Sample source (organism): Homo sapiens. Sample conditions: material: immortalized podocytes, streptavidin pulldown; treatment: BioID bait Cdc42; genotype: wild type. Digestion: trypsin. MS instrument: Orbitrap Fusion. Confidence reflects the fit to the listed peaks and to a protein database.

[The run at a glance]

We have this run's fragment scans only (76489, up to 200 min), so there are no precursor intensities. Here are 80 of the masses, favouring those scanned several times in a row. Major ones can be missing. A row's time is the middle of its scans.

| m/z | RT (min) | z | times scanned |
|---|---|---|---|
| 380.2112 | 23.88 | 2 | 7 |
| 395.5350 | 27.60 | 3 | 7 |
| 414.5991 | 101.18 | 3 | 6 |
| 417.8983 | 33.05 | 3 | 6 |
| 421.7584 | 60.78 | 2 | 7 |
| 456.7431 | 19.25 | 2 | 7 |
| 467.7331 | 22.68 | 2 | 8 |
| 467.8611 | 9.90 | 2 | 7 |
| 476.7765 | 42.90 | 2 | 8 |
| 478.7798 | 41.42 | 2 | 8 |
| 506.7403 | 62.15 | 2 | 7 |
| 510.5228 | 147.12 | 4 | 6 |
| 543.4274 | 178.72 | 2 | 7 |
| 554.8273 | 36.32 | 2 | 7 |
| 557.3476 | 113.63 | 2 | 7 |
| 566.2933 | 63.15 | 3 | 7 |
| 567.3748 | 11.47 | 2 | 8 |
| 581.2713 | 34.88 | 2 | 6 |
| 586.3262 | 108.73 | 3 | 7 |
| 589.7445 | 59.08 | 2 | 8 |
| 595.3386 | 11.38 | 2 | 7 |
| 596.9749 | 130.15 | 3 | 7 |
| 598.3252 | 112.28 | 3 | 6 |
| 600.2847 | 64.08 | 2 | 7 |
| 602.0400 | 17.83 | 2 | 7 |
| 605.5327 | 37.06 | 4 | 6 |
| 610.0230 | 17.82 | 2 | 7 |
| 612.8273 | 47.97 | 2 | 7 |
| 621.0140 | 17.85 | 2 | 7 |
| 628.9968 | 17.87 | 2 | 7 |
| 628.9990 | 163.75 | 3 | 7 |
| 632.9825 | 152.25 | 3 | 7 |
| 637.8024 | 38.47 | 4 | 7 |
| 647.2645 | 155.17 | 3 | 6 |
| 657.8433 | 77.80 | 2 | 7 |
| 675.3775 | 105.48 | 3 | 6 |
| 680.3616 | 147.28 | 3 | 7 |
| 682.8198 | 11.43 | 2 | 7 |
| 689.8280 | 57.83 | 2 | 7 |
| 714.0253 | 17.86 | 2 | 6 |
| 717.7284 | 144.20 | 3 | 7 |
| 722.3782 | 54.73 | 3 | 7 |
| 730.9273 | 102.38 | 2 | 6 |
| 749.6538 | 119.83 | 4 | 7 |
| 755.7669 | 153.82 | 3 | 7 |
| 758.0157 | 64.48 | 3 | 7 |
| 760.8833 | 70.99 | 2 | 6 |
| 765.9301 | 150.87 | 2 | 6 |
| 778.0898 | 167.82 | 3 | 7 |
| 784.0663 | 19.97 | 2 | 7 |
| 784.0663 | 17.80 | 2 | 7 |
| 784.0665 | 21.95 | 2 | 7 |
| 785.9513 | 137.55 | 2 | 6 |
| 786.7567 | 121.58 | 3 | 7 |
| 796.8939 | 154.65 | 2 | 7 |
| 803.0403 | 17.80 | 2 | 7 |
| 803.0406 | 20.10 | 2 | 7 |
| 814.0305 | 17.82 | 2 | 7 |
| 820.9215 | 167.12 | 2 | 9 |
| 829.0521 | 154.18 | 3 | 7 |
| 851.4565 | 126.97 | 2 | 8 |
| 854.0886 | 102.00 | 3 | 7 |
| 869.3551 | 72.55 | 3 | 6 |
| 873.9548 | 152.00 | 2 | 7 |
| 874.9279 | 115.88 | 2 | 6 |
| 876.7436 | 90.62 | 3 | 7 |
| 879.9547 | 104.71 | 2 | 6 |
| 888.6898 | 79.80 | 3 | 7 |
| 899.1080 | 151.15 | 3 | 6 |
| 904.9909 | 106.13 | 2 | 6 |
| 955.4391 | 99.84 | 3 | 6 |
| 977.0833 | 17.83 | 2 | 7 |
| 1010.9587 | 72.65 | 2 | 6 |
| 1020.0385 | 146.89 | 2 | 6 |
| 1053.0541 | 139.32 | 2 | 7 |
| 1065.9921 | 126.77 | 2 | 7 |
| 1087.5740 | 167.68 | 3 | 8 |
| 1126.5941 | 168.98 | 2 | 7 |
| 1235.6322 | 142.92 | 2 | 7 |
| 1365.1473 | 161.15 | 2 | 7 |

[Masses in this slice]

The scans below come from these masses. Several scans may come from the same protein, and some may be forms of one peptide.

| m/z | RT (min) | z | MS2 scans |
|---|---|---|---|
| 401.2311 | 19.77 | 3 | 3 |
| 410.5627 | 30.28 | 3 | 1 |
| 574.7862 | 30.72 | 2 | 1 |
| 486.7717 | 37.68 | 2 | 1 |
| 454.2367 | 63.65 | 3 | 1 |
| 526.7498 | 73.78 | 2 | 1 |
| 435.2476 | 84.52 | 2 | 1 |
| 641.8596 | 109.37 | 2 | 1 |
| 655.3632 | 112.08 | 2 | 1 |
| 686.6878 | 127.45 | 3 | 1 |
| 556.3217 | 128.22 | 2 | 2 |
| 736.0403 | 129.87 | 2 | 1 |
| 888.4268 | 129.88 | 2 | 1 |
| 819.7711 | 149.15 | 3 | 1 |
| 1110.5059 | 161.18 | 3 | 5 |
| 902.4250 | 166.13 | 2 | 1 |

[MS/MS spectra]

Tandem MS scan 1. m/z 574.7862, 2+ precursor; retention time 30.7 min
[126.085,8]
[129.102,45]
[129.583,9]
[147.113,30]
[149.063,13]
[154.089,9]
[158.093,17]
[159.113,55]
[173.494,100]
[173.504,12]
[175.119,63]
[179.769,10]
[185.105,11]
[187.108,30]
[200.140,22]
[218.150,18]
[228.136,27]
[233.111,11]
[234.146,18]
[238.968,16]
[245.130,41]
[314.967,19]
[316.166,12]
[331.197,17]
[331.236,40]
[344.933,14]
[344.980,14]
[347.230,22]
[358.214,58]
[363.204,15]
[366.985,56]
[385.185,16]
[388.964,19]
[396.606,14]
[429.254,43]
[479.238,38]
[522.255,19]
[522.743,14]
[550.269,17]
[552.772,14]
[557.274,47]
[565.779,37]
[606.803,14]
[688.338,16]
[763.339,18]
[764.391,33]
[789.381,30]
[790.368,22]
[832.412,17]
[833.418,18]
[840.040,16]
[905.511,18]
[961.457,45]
Fragment matches: 175.119 (y1), 363.204 (y3), 764.391 (y8), 185.105 (b1), 385.185 (b3), 557.274 (b5), 158.093 (y1-NH3), 245.130 (y2-NH3), 565.779 (parent-H2O++)
Top candidate: [Formyl]-RAEATAASTSR
Est. probability: 0.85
Next best: -

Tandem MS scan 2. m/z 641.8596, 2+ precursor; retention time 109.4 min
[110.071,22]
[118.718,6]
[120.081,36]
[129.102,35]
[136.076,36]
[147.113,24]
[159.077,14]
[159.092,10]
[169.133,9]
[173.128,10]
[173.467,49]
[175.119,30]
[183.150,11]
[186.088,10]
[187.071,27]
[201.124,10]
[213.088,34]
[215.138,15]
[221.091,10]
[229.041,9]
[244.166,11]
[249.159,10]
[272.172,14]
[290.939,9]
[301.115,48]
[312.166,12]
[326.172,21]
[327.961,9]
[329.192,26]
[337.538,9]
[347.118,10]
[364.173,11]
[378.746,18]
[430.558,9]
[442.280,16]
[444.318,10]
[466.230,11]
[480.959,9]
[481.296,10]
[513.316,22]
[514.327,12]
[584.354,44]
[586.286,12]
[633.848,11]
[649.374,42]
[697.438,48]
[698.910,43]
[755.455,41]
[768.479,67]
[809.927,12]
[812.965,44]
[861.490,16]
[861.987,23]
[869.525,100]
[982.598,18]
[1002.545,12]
Fragment matches: 175.119 (y1), 272.172 (y2), 329.192 (y3), 442.280 (y4), 513.316 (y5), 584.354 (y6), 697.438 (y7), 768.479 (y8), 869.525 (y9), 982.598 (y10), 187.071 (b2), 301.115 (b3), 586.286 (b6), 312.166 (y3-NH3), 159.077 (a2)
Top candidate: DANLTALAAIGPR
Est. probability: 0.99
Next best: -

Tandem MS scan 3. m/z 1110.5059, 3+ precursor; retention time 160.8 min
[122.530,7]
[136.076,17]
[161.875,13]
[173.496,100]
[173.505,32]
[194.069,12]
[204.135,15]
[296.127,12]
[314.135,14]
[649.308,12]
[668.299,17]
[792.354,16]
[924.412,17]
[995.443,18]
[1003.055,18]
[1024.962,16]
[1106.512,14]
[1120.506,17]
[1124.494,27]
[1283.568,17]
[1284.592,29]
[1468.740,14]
Fragment matches: 204.135 (y2), 924.412 (y7), 995.443 (y8), 1124.494 (y9), 649.308 (b5), 1120.506 (b9), 1283.568 (b10), 314.135 (internal-PDT), 136.076 (imm. Y)
Top candidate: K[Carboxymethyl]SDLFQDDLYPDTAGPEAALEAEEWFEGK
Est. probability: 0.35
Next best: -

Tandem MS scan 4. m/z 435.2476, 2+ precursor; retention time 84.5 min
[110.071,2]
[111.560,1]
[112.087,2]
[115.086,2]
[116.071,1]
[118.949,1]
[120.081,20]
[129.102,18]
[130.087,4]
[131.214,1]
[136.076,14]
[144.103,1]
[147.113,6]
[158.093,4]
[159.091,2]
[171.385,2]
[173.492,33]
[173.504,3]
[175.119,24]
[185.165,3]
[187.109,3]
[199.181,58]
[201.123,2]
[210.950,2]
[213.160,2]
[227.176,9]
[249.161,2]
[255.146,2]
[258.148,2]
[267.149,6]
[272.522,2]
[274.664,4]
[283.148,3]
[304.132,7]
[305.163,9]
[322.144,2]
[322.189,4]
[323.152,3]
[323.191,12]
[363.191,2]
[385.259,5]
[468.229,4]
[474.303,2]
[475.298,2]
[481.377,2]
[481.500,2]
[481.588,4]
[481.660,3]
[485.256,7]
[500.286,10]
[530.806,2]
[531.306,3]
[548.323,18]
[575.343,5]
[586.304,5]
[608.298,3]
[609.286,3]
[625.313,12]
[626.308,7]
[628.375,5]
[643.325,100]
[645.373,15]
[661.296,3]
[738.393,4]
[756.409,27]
Fragment matches: 175.119 (y1), 322.189 (y2), 485.256 (y3), 586.304 (y4), 643.325 (y5), 756.409 (y6), 227.176 (b2), 158.093 (y1-NH3), 305.163 (y2-NH3), 468.229 (y3-NH3), 625.313 (y5-H2O), 626.308 (y5-NH3), 738.393 (y6-H2O), 199.181 (a2), 304.132 (internal-GTY-H2O), 322.144 (internal-GTY), 112.087 (imm. R-NH3), 120.081 (imm. F), 136.076 (imm. Y)
Top candidate: LLGTYFR
Est. probability: 0.99
Next best: -

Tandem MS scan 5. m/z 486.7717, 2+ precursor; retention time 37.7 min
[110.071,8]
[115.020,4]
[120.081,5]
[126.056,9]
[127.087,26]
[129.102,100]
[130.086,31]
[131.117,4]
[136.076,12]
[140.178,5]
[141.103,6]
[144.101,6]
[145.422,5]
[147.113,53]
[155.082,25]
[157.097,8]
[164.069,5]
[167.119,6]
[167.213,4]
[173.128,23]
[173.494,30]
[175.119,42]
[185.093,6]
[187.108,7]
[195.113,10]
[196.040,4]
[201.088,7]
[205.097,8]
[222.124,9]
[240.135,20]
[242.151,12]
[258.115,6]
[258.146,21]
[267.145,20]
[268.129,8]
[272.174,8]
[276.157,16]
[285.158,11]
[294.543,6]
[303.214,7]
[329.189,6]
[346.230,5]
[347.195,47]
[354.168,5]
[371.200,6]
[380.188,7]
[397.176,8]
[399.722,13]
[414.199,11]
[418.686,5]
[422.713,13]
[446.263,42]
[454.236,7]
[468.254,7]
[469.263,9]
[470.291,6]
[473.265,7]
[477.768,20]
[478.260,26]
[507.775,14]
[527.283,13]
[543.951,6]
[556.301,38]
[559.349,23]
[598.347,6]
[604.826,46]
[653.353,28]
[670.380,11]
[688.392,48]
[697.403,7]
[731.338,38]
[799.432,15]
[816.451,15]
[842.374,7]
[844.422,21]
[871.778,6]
Fragment matches: 147.113 (y1), 276.157 (y2), 347.195 (y3), 446.263 (y4), 559.349 (y5), 688.392 (y6), 816.451 (y7), 157.097 (b1), 285.158 (b2), 414.199 (b3), 527.283 (b4), 130.086 (y1-NH3), 258.146 (y2-H2O), 329.189 (y3-H2O), 670.380 (y6-H2O), 799.432 (y7-NH3), 399.722 (y7-H2O++), 267.145 (b2-H2O), 268.129 (b2-NH3), 397.176 (b3-NH3), 129.102 (a1), 477.768 (parent-H2O++), 478.260 (parent-NH3++), 201.088 (internal-AE)
Top candidate: [Formyl]-KQEIVAEK
Est. probability: 0.90
Next best: -

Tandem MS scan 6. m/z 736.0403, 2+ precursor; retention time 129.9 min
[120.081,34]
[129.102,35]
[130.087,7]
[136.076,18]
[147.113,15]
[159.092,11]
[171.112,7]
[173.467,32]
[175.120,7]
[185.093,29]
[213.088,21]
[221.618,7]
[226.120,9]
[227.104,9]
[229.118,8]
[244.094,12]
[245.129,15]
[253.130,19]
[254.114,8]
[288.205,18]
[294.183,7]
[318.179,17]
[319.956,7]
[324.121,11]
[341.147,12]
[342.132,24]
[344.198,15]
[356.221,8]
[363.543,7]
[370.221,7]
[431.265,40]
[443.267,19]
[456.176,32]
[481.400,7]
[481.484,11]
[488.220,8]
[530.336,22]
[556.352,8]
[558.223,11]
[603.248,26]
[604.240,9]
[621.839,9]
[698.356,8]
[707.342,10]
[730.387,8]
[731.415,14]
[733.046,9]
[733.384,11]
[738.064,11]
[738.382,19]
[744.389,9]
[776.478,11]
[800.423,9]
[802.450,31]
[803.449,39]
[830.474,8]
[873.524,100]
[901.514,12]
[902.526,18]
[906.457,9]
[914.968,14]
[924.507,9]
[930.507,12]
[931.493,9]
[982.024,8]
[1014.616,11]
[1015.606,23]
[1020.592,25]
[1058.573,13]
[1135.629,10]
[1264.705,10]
Fragment matches: no assignments
Top candidate: no reliable match

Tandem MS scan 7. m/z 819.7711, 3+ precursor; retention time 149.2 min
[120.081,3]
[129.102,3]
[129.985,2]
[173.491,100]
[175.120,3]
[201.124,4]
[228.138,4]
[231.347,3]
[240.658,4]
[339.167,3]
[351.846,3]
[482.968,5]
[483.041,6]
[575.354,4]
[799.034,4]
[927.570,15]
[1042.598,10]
Fragment matches: 175.120 (y1), 575.354 (y5), 927.570 (y9), 1042.598 (y10), 339.167 (b3-H2O), 201.124 (a2), 120.081 (imm. F)
Top candidate: EVQFNEVLAASNLDPAALTLVSR
Est. probability: 0.60
Next best: -

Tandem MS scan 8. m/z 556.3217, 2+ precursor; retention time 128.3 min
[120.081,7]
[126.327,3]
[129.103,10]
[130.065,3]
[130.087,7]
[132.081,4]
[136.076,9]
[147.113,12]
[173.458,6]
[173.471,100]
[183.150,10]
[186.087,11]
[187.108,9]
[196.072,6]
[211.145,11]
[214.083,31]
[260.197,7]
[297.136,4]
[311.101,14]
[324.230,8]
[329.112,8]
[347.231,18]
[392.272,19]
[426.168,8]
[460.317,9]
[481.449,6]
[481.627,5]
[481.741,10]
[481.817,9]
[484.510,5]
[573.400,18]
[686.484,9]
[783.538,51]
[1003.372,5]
Fragment matches: 147.113 (y1), 260.197 (y2), 347.231 (y3), 460.317 (y4), 573.400 (y5), 686.484 (y6), 783.538 (y7), 392.272 (y7++), 214.083 (b2), 329.112 (b3), 426.168 (b4), 129.103 (y1-H2O), 130.087 (y1-NH3), 196.072 (b2-H2O), 311.101 (b3-H2O), 186.087 (a2), 183.150 (internal-PI-CO), 211.145 (internal-PI), 324.230 (internal-PIL)
Top candidate: [Formyl]-NADPILISLK
Est. probability: 0.85
Next best: -

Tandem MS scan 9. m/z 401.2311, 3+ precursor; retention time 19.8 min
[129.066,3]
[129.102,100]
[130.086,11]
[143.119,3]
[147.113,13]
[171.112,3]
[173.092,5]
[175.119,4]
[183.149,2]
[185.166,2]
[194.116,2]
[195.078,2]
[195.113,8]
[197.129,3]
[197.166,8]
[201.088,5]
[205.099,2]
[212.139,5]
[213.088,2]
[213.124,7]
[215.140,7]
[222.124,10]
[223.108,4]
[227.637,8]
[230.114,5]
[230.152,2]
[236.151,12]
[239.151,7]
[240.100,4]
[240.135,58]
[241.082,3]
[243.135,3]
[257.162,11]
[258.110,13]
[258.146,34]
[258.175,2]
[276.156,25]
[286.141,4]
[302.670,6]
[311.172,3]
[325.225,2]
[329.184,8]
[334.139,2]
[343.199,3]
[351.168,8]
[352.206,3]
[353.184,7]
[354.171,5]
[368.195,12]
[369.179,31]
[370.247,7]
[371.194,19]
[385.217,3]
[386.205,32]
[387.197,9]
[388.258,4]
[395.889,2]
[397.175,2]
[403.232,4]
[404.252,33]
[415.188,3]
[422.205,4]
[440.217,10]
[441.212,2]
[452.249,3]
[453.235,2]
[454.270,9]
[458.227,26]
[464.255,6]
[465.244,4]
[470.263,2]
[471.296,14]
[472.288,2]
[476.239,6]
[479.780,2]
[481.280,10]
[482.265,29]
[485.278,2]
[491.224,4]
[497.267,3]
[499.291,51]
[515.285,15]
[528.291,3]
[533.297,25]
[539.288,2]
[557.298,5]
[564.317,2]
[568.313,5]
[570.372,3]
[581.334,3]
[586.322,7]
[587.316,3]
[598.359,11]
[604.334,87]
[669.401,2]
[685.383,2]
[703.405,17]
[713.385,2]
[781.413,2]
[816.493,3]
Fragment matches: 147.113 (y1), 276.156 (y2), 404.252 (y3), 533.297 (y4), 604.334 (y5), 302.670 (y5++), 703.405 (y6), 352.206 (y6++), 816.493 (y7), 257.162 (b2), 386.205 (b3), 499.291 (b4), 598.359 (b5), 669.401 (b6), 528.291 (b9++), 129.102 (y1-H2O), 130.086 (y1-NH3), 258.146 (y2-H2O), 194.116 (y3-NH3++), 515.285 (y4-H2O), 586.322 (y5-H2O), 685.383 (y6-H2O), 343.199 (y6-H2O++), 239.151 (b2-H2O), 240.135 (b2-NH3), 368.195 (b3-H2O), 369.179 (b3-NH3), 481.280 (b4-H2O), 482.265 (b4-NH3), 581.334 (b5-NH3), 781.413 (b7-NH3), 471.296 (a4), 143.119 (internal-VA-CO), 171.112 (internal-VA), 173.092 (internal-AE-CO), 201.088 (internal-AE), 215.140 (internal-EI-CO), 230.114 (internal-QE-CO), 240.100 (internal-QE-H2O), 243.135 (internal-EI), 258.110 (internal-QE), 311.172 (internal-AEK-H2O), 329.184 (internal-AEK), 353.184 (internal-QEI-H2O), 371.194 (internal-QEI), 458.227 (internal-AEKE), 470.263 (internal-QEIV)
Top candidate: KQEIVAEKEK
Est. probability: 0.99
Next best: -

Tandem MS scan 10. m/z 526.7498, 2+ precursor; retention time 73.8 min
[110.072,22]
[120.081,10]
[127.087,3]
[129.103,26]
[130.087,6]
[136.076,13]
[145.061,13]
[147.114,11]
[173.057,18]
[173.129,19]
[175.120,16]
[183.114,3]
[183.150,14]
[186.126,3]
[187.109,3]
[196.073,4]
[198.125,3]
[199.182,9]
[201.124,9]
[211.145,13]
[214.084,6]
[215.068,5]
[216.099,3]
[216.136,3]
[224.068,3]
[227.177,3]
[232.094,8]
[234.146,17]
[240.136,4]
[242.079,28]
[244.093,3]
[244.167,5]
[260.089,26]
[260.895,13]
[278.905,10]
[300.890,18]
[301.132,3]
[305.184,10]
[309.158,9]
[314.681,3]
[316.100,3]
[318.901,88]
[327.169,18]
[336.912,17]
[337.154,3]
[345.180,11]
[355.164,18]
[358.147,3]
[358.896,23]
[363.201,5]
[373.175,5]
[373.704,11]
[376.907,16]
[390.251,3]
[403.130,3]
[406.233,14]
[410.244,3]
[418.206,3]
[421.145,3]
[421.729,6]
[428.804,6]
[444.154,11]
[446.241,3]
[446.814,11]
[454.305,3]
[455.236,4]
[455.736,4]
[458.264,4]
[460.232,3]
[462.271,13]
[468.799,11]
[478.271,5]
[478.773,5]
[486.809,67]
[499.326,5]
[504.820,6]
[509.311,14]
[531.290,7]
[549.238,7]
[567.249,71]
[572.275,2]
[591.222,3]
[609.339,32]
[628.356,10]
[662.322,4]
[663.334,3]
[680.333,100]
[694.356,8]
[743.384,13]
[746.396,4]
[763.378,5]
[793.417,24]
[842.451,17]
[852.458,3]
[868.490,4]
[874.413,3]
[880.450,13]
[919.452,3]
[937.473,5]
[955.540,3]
Fragment matches: 147.114 (y1), 234.146 (y2), 305.184 (y3), 406.233 (y4), 567.249 (y5), 680.333 (y6), 793.417 (y7), 880.450 (y8), 937.473 (y9), 173.057 (b2), 260.089 (b3), 373.175 (b4), 129.103 (y1-H2O), 130.087 (y1-NH3), 216.136 (y2-H2O), 549.238 (y5-H2O), 662.322 (y6-H2O), 460.232 (y9-H2O++), 242.079 (b3-H2O), 355.164 (b4-H2O), 145.061 (a2), 232.094 (a3), 345.180 (a4), 421.145 (internal-C[Carboxymethyl]TAS)
Top candidate: N[Deamidated]GSLIC[Carboxymethyl]TASK
Est. probability: 0.99
Next best: -

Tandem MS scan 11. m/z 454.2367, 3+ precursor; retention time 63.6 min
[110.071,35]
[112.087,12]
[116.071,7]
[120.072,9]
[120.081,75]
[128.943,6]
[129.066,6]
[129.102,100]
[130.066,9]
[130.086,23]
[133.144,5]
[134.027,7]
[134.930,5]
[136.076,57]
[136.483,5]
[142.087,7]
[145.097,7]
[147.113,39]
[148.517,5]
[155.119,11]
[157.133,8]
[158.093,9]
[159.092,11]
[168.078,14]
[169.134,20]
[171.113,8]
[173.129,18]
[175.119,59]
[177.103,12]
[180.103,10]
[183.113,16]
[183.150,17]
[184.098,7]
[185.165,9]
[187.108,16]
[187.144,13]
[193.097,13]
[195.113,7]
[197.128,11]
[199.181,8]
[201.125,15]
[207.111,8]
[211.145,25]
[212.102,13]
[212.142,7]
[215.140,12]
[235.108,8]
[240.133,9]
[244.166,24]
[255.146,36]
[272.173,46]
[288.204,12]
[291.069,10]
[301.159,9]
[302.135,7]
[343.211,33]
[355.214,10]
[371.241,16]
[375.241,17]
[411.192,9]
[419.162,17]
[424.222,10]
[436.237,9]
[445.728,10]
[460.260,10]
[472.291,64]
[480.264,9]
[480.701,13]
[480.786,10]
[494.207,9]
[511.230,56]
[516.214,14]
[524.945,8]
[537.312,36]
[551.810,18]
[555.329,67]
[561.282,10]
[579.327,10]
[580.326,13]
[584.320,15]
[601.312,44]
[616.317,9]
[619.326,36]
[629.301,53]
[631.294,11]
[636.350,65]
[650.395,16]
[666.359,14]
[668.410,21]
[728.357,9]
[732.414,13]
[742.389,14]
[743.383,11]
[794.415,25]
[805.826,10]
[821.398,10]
Fragment matches: 175.119 (y1), 272.173 (y2), 371.241 (y3), 472.291 (y4), 619.326 (y5), 732.414 (y6), 419.162 (b3), 516.214 (b4), 629.301 (b5), 742.389 (b6), 158.093 (y1-NH3), 255.146 (y2-NH3), 555.329 (y5-CH4SO), 601.312 (y5-H2O), 301.159 (y5-H2O++), 668.410 (y6-CH4SO), 112.087 (imm. R-NH3)
Top candidate: KC[Carboxymethyl]EPIIM[Oxidation]TVPR
Est. probability: 0.99
Next best: -

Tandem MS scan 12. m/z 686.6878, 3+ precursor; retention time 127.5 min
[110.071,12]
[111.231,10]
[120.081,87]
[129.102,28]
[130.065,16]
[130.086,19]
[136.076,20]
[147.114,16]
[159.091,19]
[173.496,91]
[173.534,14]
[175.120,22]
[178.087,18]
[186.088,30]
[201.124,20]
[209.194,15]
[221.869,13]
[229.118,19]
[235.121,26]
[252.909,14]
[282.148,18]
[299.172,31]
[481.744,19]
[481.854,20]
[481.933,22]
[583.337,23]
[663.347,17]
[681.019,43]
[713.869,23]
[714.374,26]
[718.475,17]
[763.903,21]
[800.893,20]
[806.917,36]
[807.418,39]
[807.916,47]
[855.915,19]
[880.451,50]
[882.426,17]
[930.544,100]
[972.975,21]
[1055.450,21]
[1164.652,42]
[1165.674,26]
Fragment matches: 175.120 (y1), 718.475 (y6), 930.544 (y8), 1164.652 (y10), 663.347 (y11++), 713.869 (y12++), 806.917 (y14++), 880.451 (y15++), 186.088 (b2), 299.172 (b3), 800.893 (b14++), 282.148 (b3-NH3), 681.019 (parent-NH3+++), 201.124 (internal-VT), 229.118 (internal-DI), 235.121 (internal-PH), 110.071 (imm. H), 120.081 (imm. F), 714.374 (y12++ M+1), 807.418 (y14++ M+1), 807.916 (y14++ M+2)
Top candidate: QGIFSVTC[Carboxymethyl]PHPDIFLVAR
Est. probability: 0.99
Next best: -

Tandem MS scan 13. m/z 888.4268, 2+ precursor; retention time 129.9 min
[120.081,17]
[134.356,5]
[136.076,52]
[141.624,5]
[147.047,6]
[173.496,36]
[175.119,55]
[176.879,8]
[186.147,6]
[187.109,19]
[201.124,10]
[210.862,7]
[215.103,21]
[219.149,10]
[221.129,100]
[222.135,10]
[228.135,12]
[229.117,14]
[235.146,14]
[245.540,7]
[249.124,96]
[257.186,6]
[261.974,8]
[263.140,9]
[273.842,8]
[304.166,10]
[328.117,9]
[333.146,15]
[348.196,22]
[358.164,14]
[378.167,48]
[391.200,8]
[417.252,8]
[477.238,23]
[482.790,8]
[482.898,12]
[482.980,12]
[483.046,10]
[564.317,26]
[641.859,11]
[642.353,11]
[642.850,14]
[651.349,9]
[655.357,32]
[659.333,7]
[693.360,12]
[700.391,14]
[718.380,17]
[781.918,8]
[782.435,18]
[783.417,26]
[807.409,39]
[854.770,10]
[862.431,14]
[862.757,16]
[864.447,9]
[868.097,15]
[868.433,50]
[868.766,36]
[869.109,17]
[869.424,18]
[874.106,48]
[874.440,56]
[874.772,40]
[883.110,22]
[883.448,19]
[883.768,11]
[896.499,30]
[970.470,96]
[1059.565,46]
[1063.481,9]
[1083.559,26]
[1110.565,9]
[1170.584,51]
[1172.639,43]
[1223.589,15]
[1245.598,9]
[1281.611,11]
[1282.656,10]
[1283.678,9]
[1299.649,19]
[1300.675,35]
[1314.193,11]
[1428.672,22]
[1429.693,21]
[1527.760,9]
Fragment matches: 175.119 (y1), 304.166 (y2), 417.252 (y3), 564.317 (y4), 693.360 (y5), 807.409 (y6), 970.470 (y7), 1083.559 (y8), 1170.584 (y9), 1299.649 (y10), 1428.672 (y11), 1527.760 (y12), 249.124 (b2), 348.196 (b3), 477.238 (b4), 1281.611 (y10-H2O), 221.129 (a2), 358.164 (internal-VEE), 391.200 (internal-IYN), 120.081 (imm. F), 136.076 (imm. Y)
Top candidate: TFVEESIYNEFLER
Est. probability: 0.99
Next best: -

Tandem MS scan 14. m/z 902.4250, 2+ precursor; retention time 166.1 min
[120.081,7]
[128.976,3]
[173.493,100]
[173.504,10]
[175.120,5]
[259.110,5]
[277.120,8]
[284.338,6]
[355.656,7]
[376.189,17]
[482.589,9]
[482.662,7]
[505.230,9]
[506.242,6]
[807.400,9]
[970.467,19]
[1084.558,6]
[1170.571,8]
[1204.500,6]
Relative to scan 13, the neutral mass is about 28.00 Da heavier. Shared peaks include scan 13's y1, y6, y7 and y9. Shifted by that mass: scan 13's b2 to 277.120, b3 to 376.189, b4 to 505.230.
Fragment matches: 175.120 (y1), 807.400 (y6), 970.467 (y7), 1170.571 (y9), 277.120 (b2), 376.189 (b3), 505.230 (b4), 259.110 (b2-H2O), 120.081 (imm. F)
Top candidate: [Formyl]-TFVEESIYNEFLER
Est. probability: 0.90
Next best: -

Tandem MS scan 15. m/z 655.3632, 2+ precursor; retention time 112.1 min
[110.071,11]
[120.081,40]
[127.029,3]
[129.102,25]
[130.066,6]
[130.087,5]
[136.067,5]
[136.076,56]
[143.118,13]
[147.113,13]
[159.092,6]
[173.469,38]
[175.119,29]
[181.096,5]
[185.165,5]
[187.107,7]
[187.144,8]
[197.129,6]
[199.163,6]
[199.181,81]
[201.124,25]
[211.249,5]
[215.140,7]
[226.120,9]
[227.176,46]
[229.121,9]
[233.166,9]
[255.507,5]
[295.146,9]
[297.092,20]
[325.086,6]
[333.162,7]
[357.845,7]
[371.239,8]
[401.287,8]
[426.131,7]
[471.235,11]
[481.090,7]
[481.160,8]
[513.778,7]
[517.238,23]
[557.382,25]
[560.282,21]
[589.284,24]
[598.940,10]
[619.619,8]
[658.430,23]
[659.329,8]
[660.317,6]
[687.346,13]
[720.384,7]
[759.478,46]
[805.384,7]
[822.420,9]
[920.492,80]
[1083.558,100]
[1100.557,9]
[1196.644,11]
Fragment matches: 175.119 (y1), 401.287 (y3), 557.382 (y5), 658.430 (y6), 759.478 (y7), 920.492 (y8), 1083.558 (y9), 1196.644 (y10), 227.176 (b2), 371.239 (y7-H2O++), 199.181 (a2), 297.092 (internal-YC[Carboxymethyl]-CO), 325.086 (internal-YC[Carboxymethyl]), 136.076 (imm. Y)
Top candidate: LLYC[Carboxymethyl]TTGVLLR
Est. probability: 0.99
Next best: -

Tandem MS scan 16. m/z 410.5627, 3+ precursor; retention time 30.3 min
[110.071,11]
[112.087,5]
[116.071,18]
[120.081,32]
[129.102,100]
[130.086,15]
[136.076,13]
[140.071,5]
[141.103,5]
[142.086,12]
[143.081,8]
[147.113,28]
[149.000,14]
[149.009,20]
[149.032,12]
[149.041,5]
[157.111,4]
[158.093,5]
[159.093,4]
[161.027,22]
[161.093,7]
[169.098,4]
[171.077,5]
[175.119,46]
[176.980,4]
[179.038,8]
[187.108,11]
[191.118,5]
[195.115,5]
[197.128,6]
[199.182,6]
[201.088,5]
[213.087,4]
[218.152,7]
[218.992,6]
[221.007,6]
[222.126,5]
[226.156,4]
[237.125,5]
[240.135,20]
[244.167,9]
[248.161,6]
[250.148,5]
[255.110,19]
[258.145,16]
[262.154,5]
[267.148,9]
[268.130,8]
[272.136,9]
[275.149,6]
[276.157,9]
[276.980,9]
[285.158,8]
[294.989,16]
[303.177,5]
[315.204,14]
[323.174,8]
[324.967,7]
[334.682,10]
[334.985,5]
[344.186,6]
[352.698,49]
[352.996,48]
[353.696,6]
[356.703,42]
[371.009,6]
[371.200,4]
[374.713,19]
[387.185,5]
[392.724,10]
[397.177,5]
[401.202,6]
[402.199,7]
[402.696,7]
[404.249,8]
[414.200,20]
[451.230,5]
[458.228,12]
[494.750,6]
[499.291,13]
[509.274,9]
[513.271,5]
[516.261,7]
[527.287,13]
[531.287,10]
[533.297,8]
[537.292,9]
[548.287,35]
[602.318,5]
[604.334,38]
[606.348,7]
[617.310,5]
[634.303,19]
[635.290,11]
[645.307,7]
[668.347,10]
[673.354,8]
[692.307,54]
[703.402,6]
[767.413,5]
Compared with scan 9, this peptide measures about 27.99 Da heavier. Shared peaks include that scan's y1, y2, y3, y4, y5 and y6. Shifted by that mass: scan 9's b2 to 285.158, b3 to 414.200, b4 to 527.287.
Fragment matches: 147.113 (y1), 276.157 (y2), 404.249 (y3), 533.297 (y4), 267.148 (y4++), 604.334 (y5), 703.402 (y6), 537.292 (y9++), 285.158 (b2), 143.081 (b2++), 414.200 (b3), 527.287 (b4), 130.086 (y1-NH3), 258.145 (y2-H2O), 516.261 (y4-NH3), 268.130 (b2-NH3), 397.177 (b3-NH3), 509.274 (b4-H2O), 129.102 (a1), 499.291 (a4), 458.228 (internal-AEKE)
Top candidate: [Formyl]-KQEIVAEKEK
Est. probability: 0.75
Next best: K[Formyl]QEIVAEKEK - 0.10
The peaks do not settle the modification site.

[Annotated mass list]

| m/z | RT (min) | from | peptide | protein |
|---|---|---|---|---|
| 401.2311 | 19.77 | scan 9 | KQEIVAEKEK | CORO1C |
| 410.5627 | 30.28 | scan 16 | [Formyl]-KQEIVAEKEK (site uncertain) | CORO1C |
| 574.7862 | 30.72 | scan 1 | [Formyl]-RAEATAASTSR | SNAP29 |
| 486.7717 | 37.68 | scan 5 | [Formyl]-KQEIVAEK | CORO1C |
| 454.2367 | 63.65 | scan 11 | KC[Carboxymethyl]EPIIM[Oxidation]TVPR | CORO1C (or a close relative) |
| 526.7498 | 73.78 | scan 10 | N[Deamidated]GSLIC[Carboxymethyl]TASK | CORO1C |
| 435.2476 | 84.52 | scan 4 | LLGTYFR | DOCK9 |
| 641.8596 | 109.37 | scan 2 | DANLTALAAIGPR | TAF4 (or a close relative) |
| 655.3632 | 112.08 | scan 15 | LLYC[Carboxymethyl]TTGVLLR | DHX29 (or a close relative) |
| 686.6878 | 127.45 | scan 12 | QGIFSVTC[Carboxymethyl]PHPDIFLVAR | DOCK9 |
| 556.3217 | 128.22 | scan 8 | [Formyl]-NADPILISLK | CORO1C |
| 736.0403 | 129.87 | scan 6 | no label | - |
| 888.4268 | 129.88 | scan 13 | TFVEESIYNEFLER | ALDH1B1 |
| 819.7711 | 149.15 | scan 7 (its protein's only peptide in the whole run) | EVQFNEVLAASNLDPAALTLVSR (uncertain) | GAS8, if the peptide is right (rests on one peptide) |
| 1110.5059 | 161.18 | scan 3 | K[Carboxymethyl]SDLFQDDLYPDTAGPEAALEAEEWFEGK (only a guess) | CORO1C, if the peptide is right |
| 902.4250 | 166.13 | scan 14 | [Formyl]-TFVEESIYNEFLER | ALDH1B1 |

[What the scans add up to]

- Scans 4 and 12: 2 peptides of Dedicator of cytokinesis protein 9 (DOCK9, Q9BZ29). These scans cover residues 461-478 and 1778-1784 of its 2069 residues.
- Scans 5, 8, 9, 10, 11 and 16: 5 peptides of Coronin-1C (CORO1C, Q9ULV4). These scans cover residues 185-194, 205-214, 342-352 and 382-391 of its 474 residues. 1 of the peptides could also come from a close relative. Scan 3 may belong here too.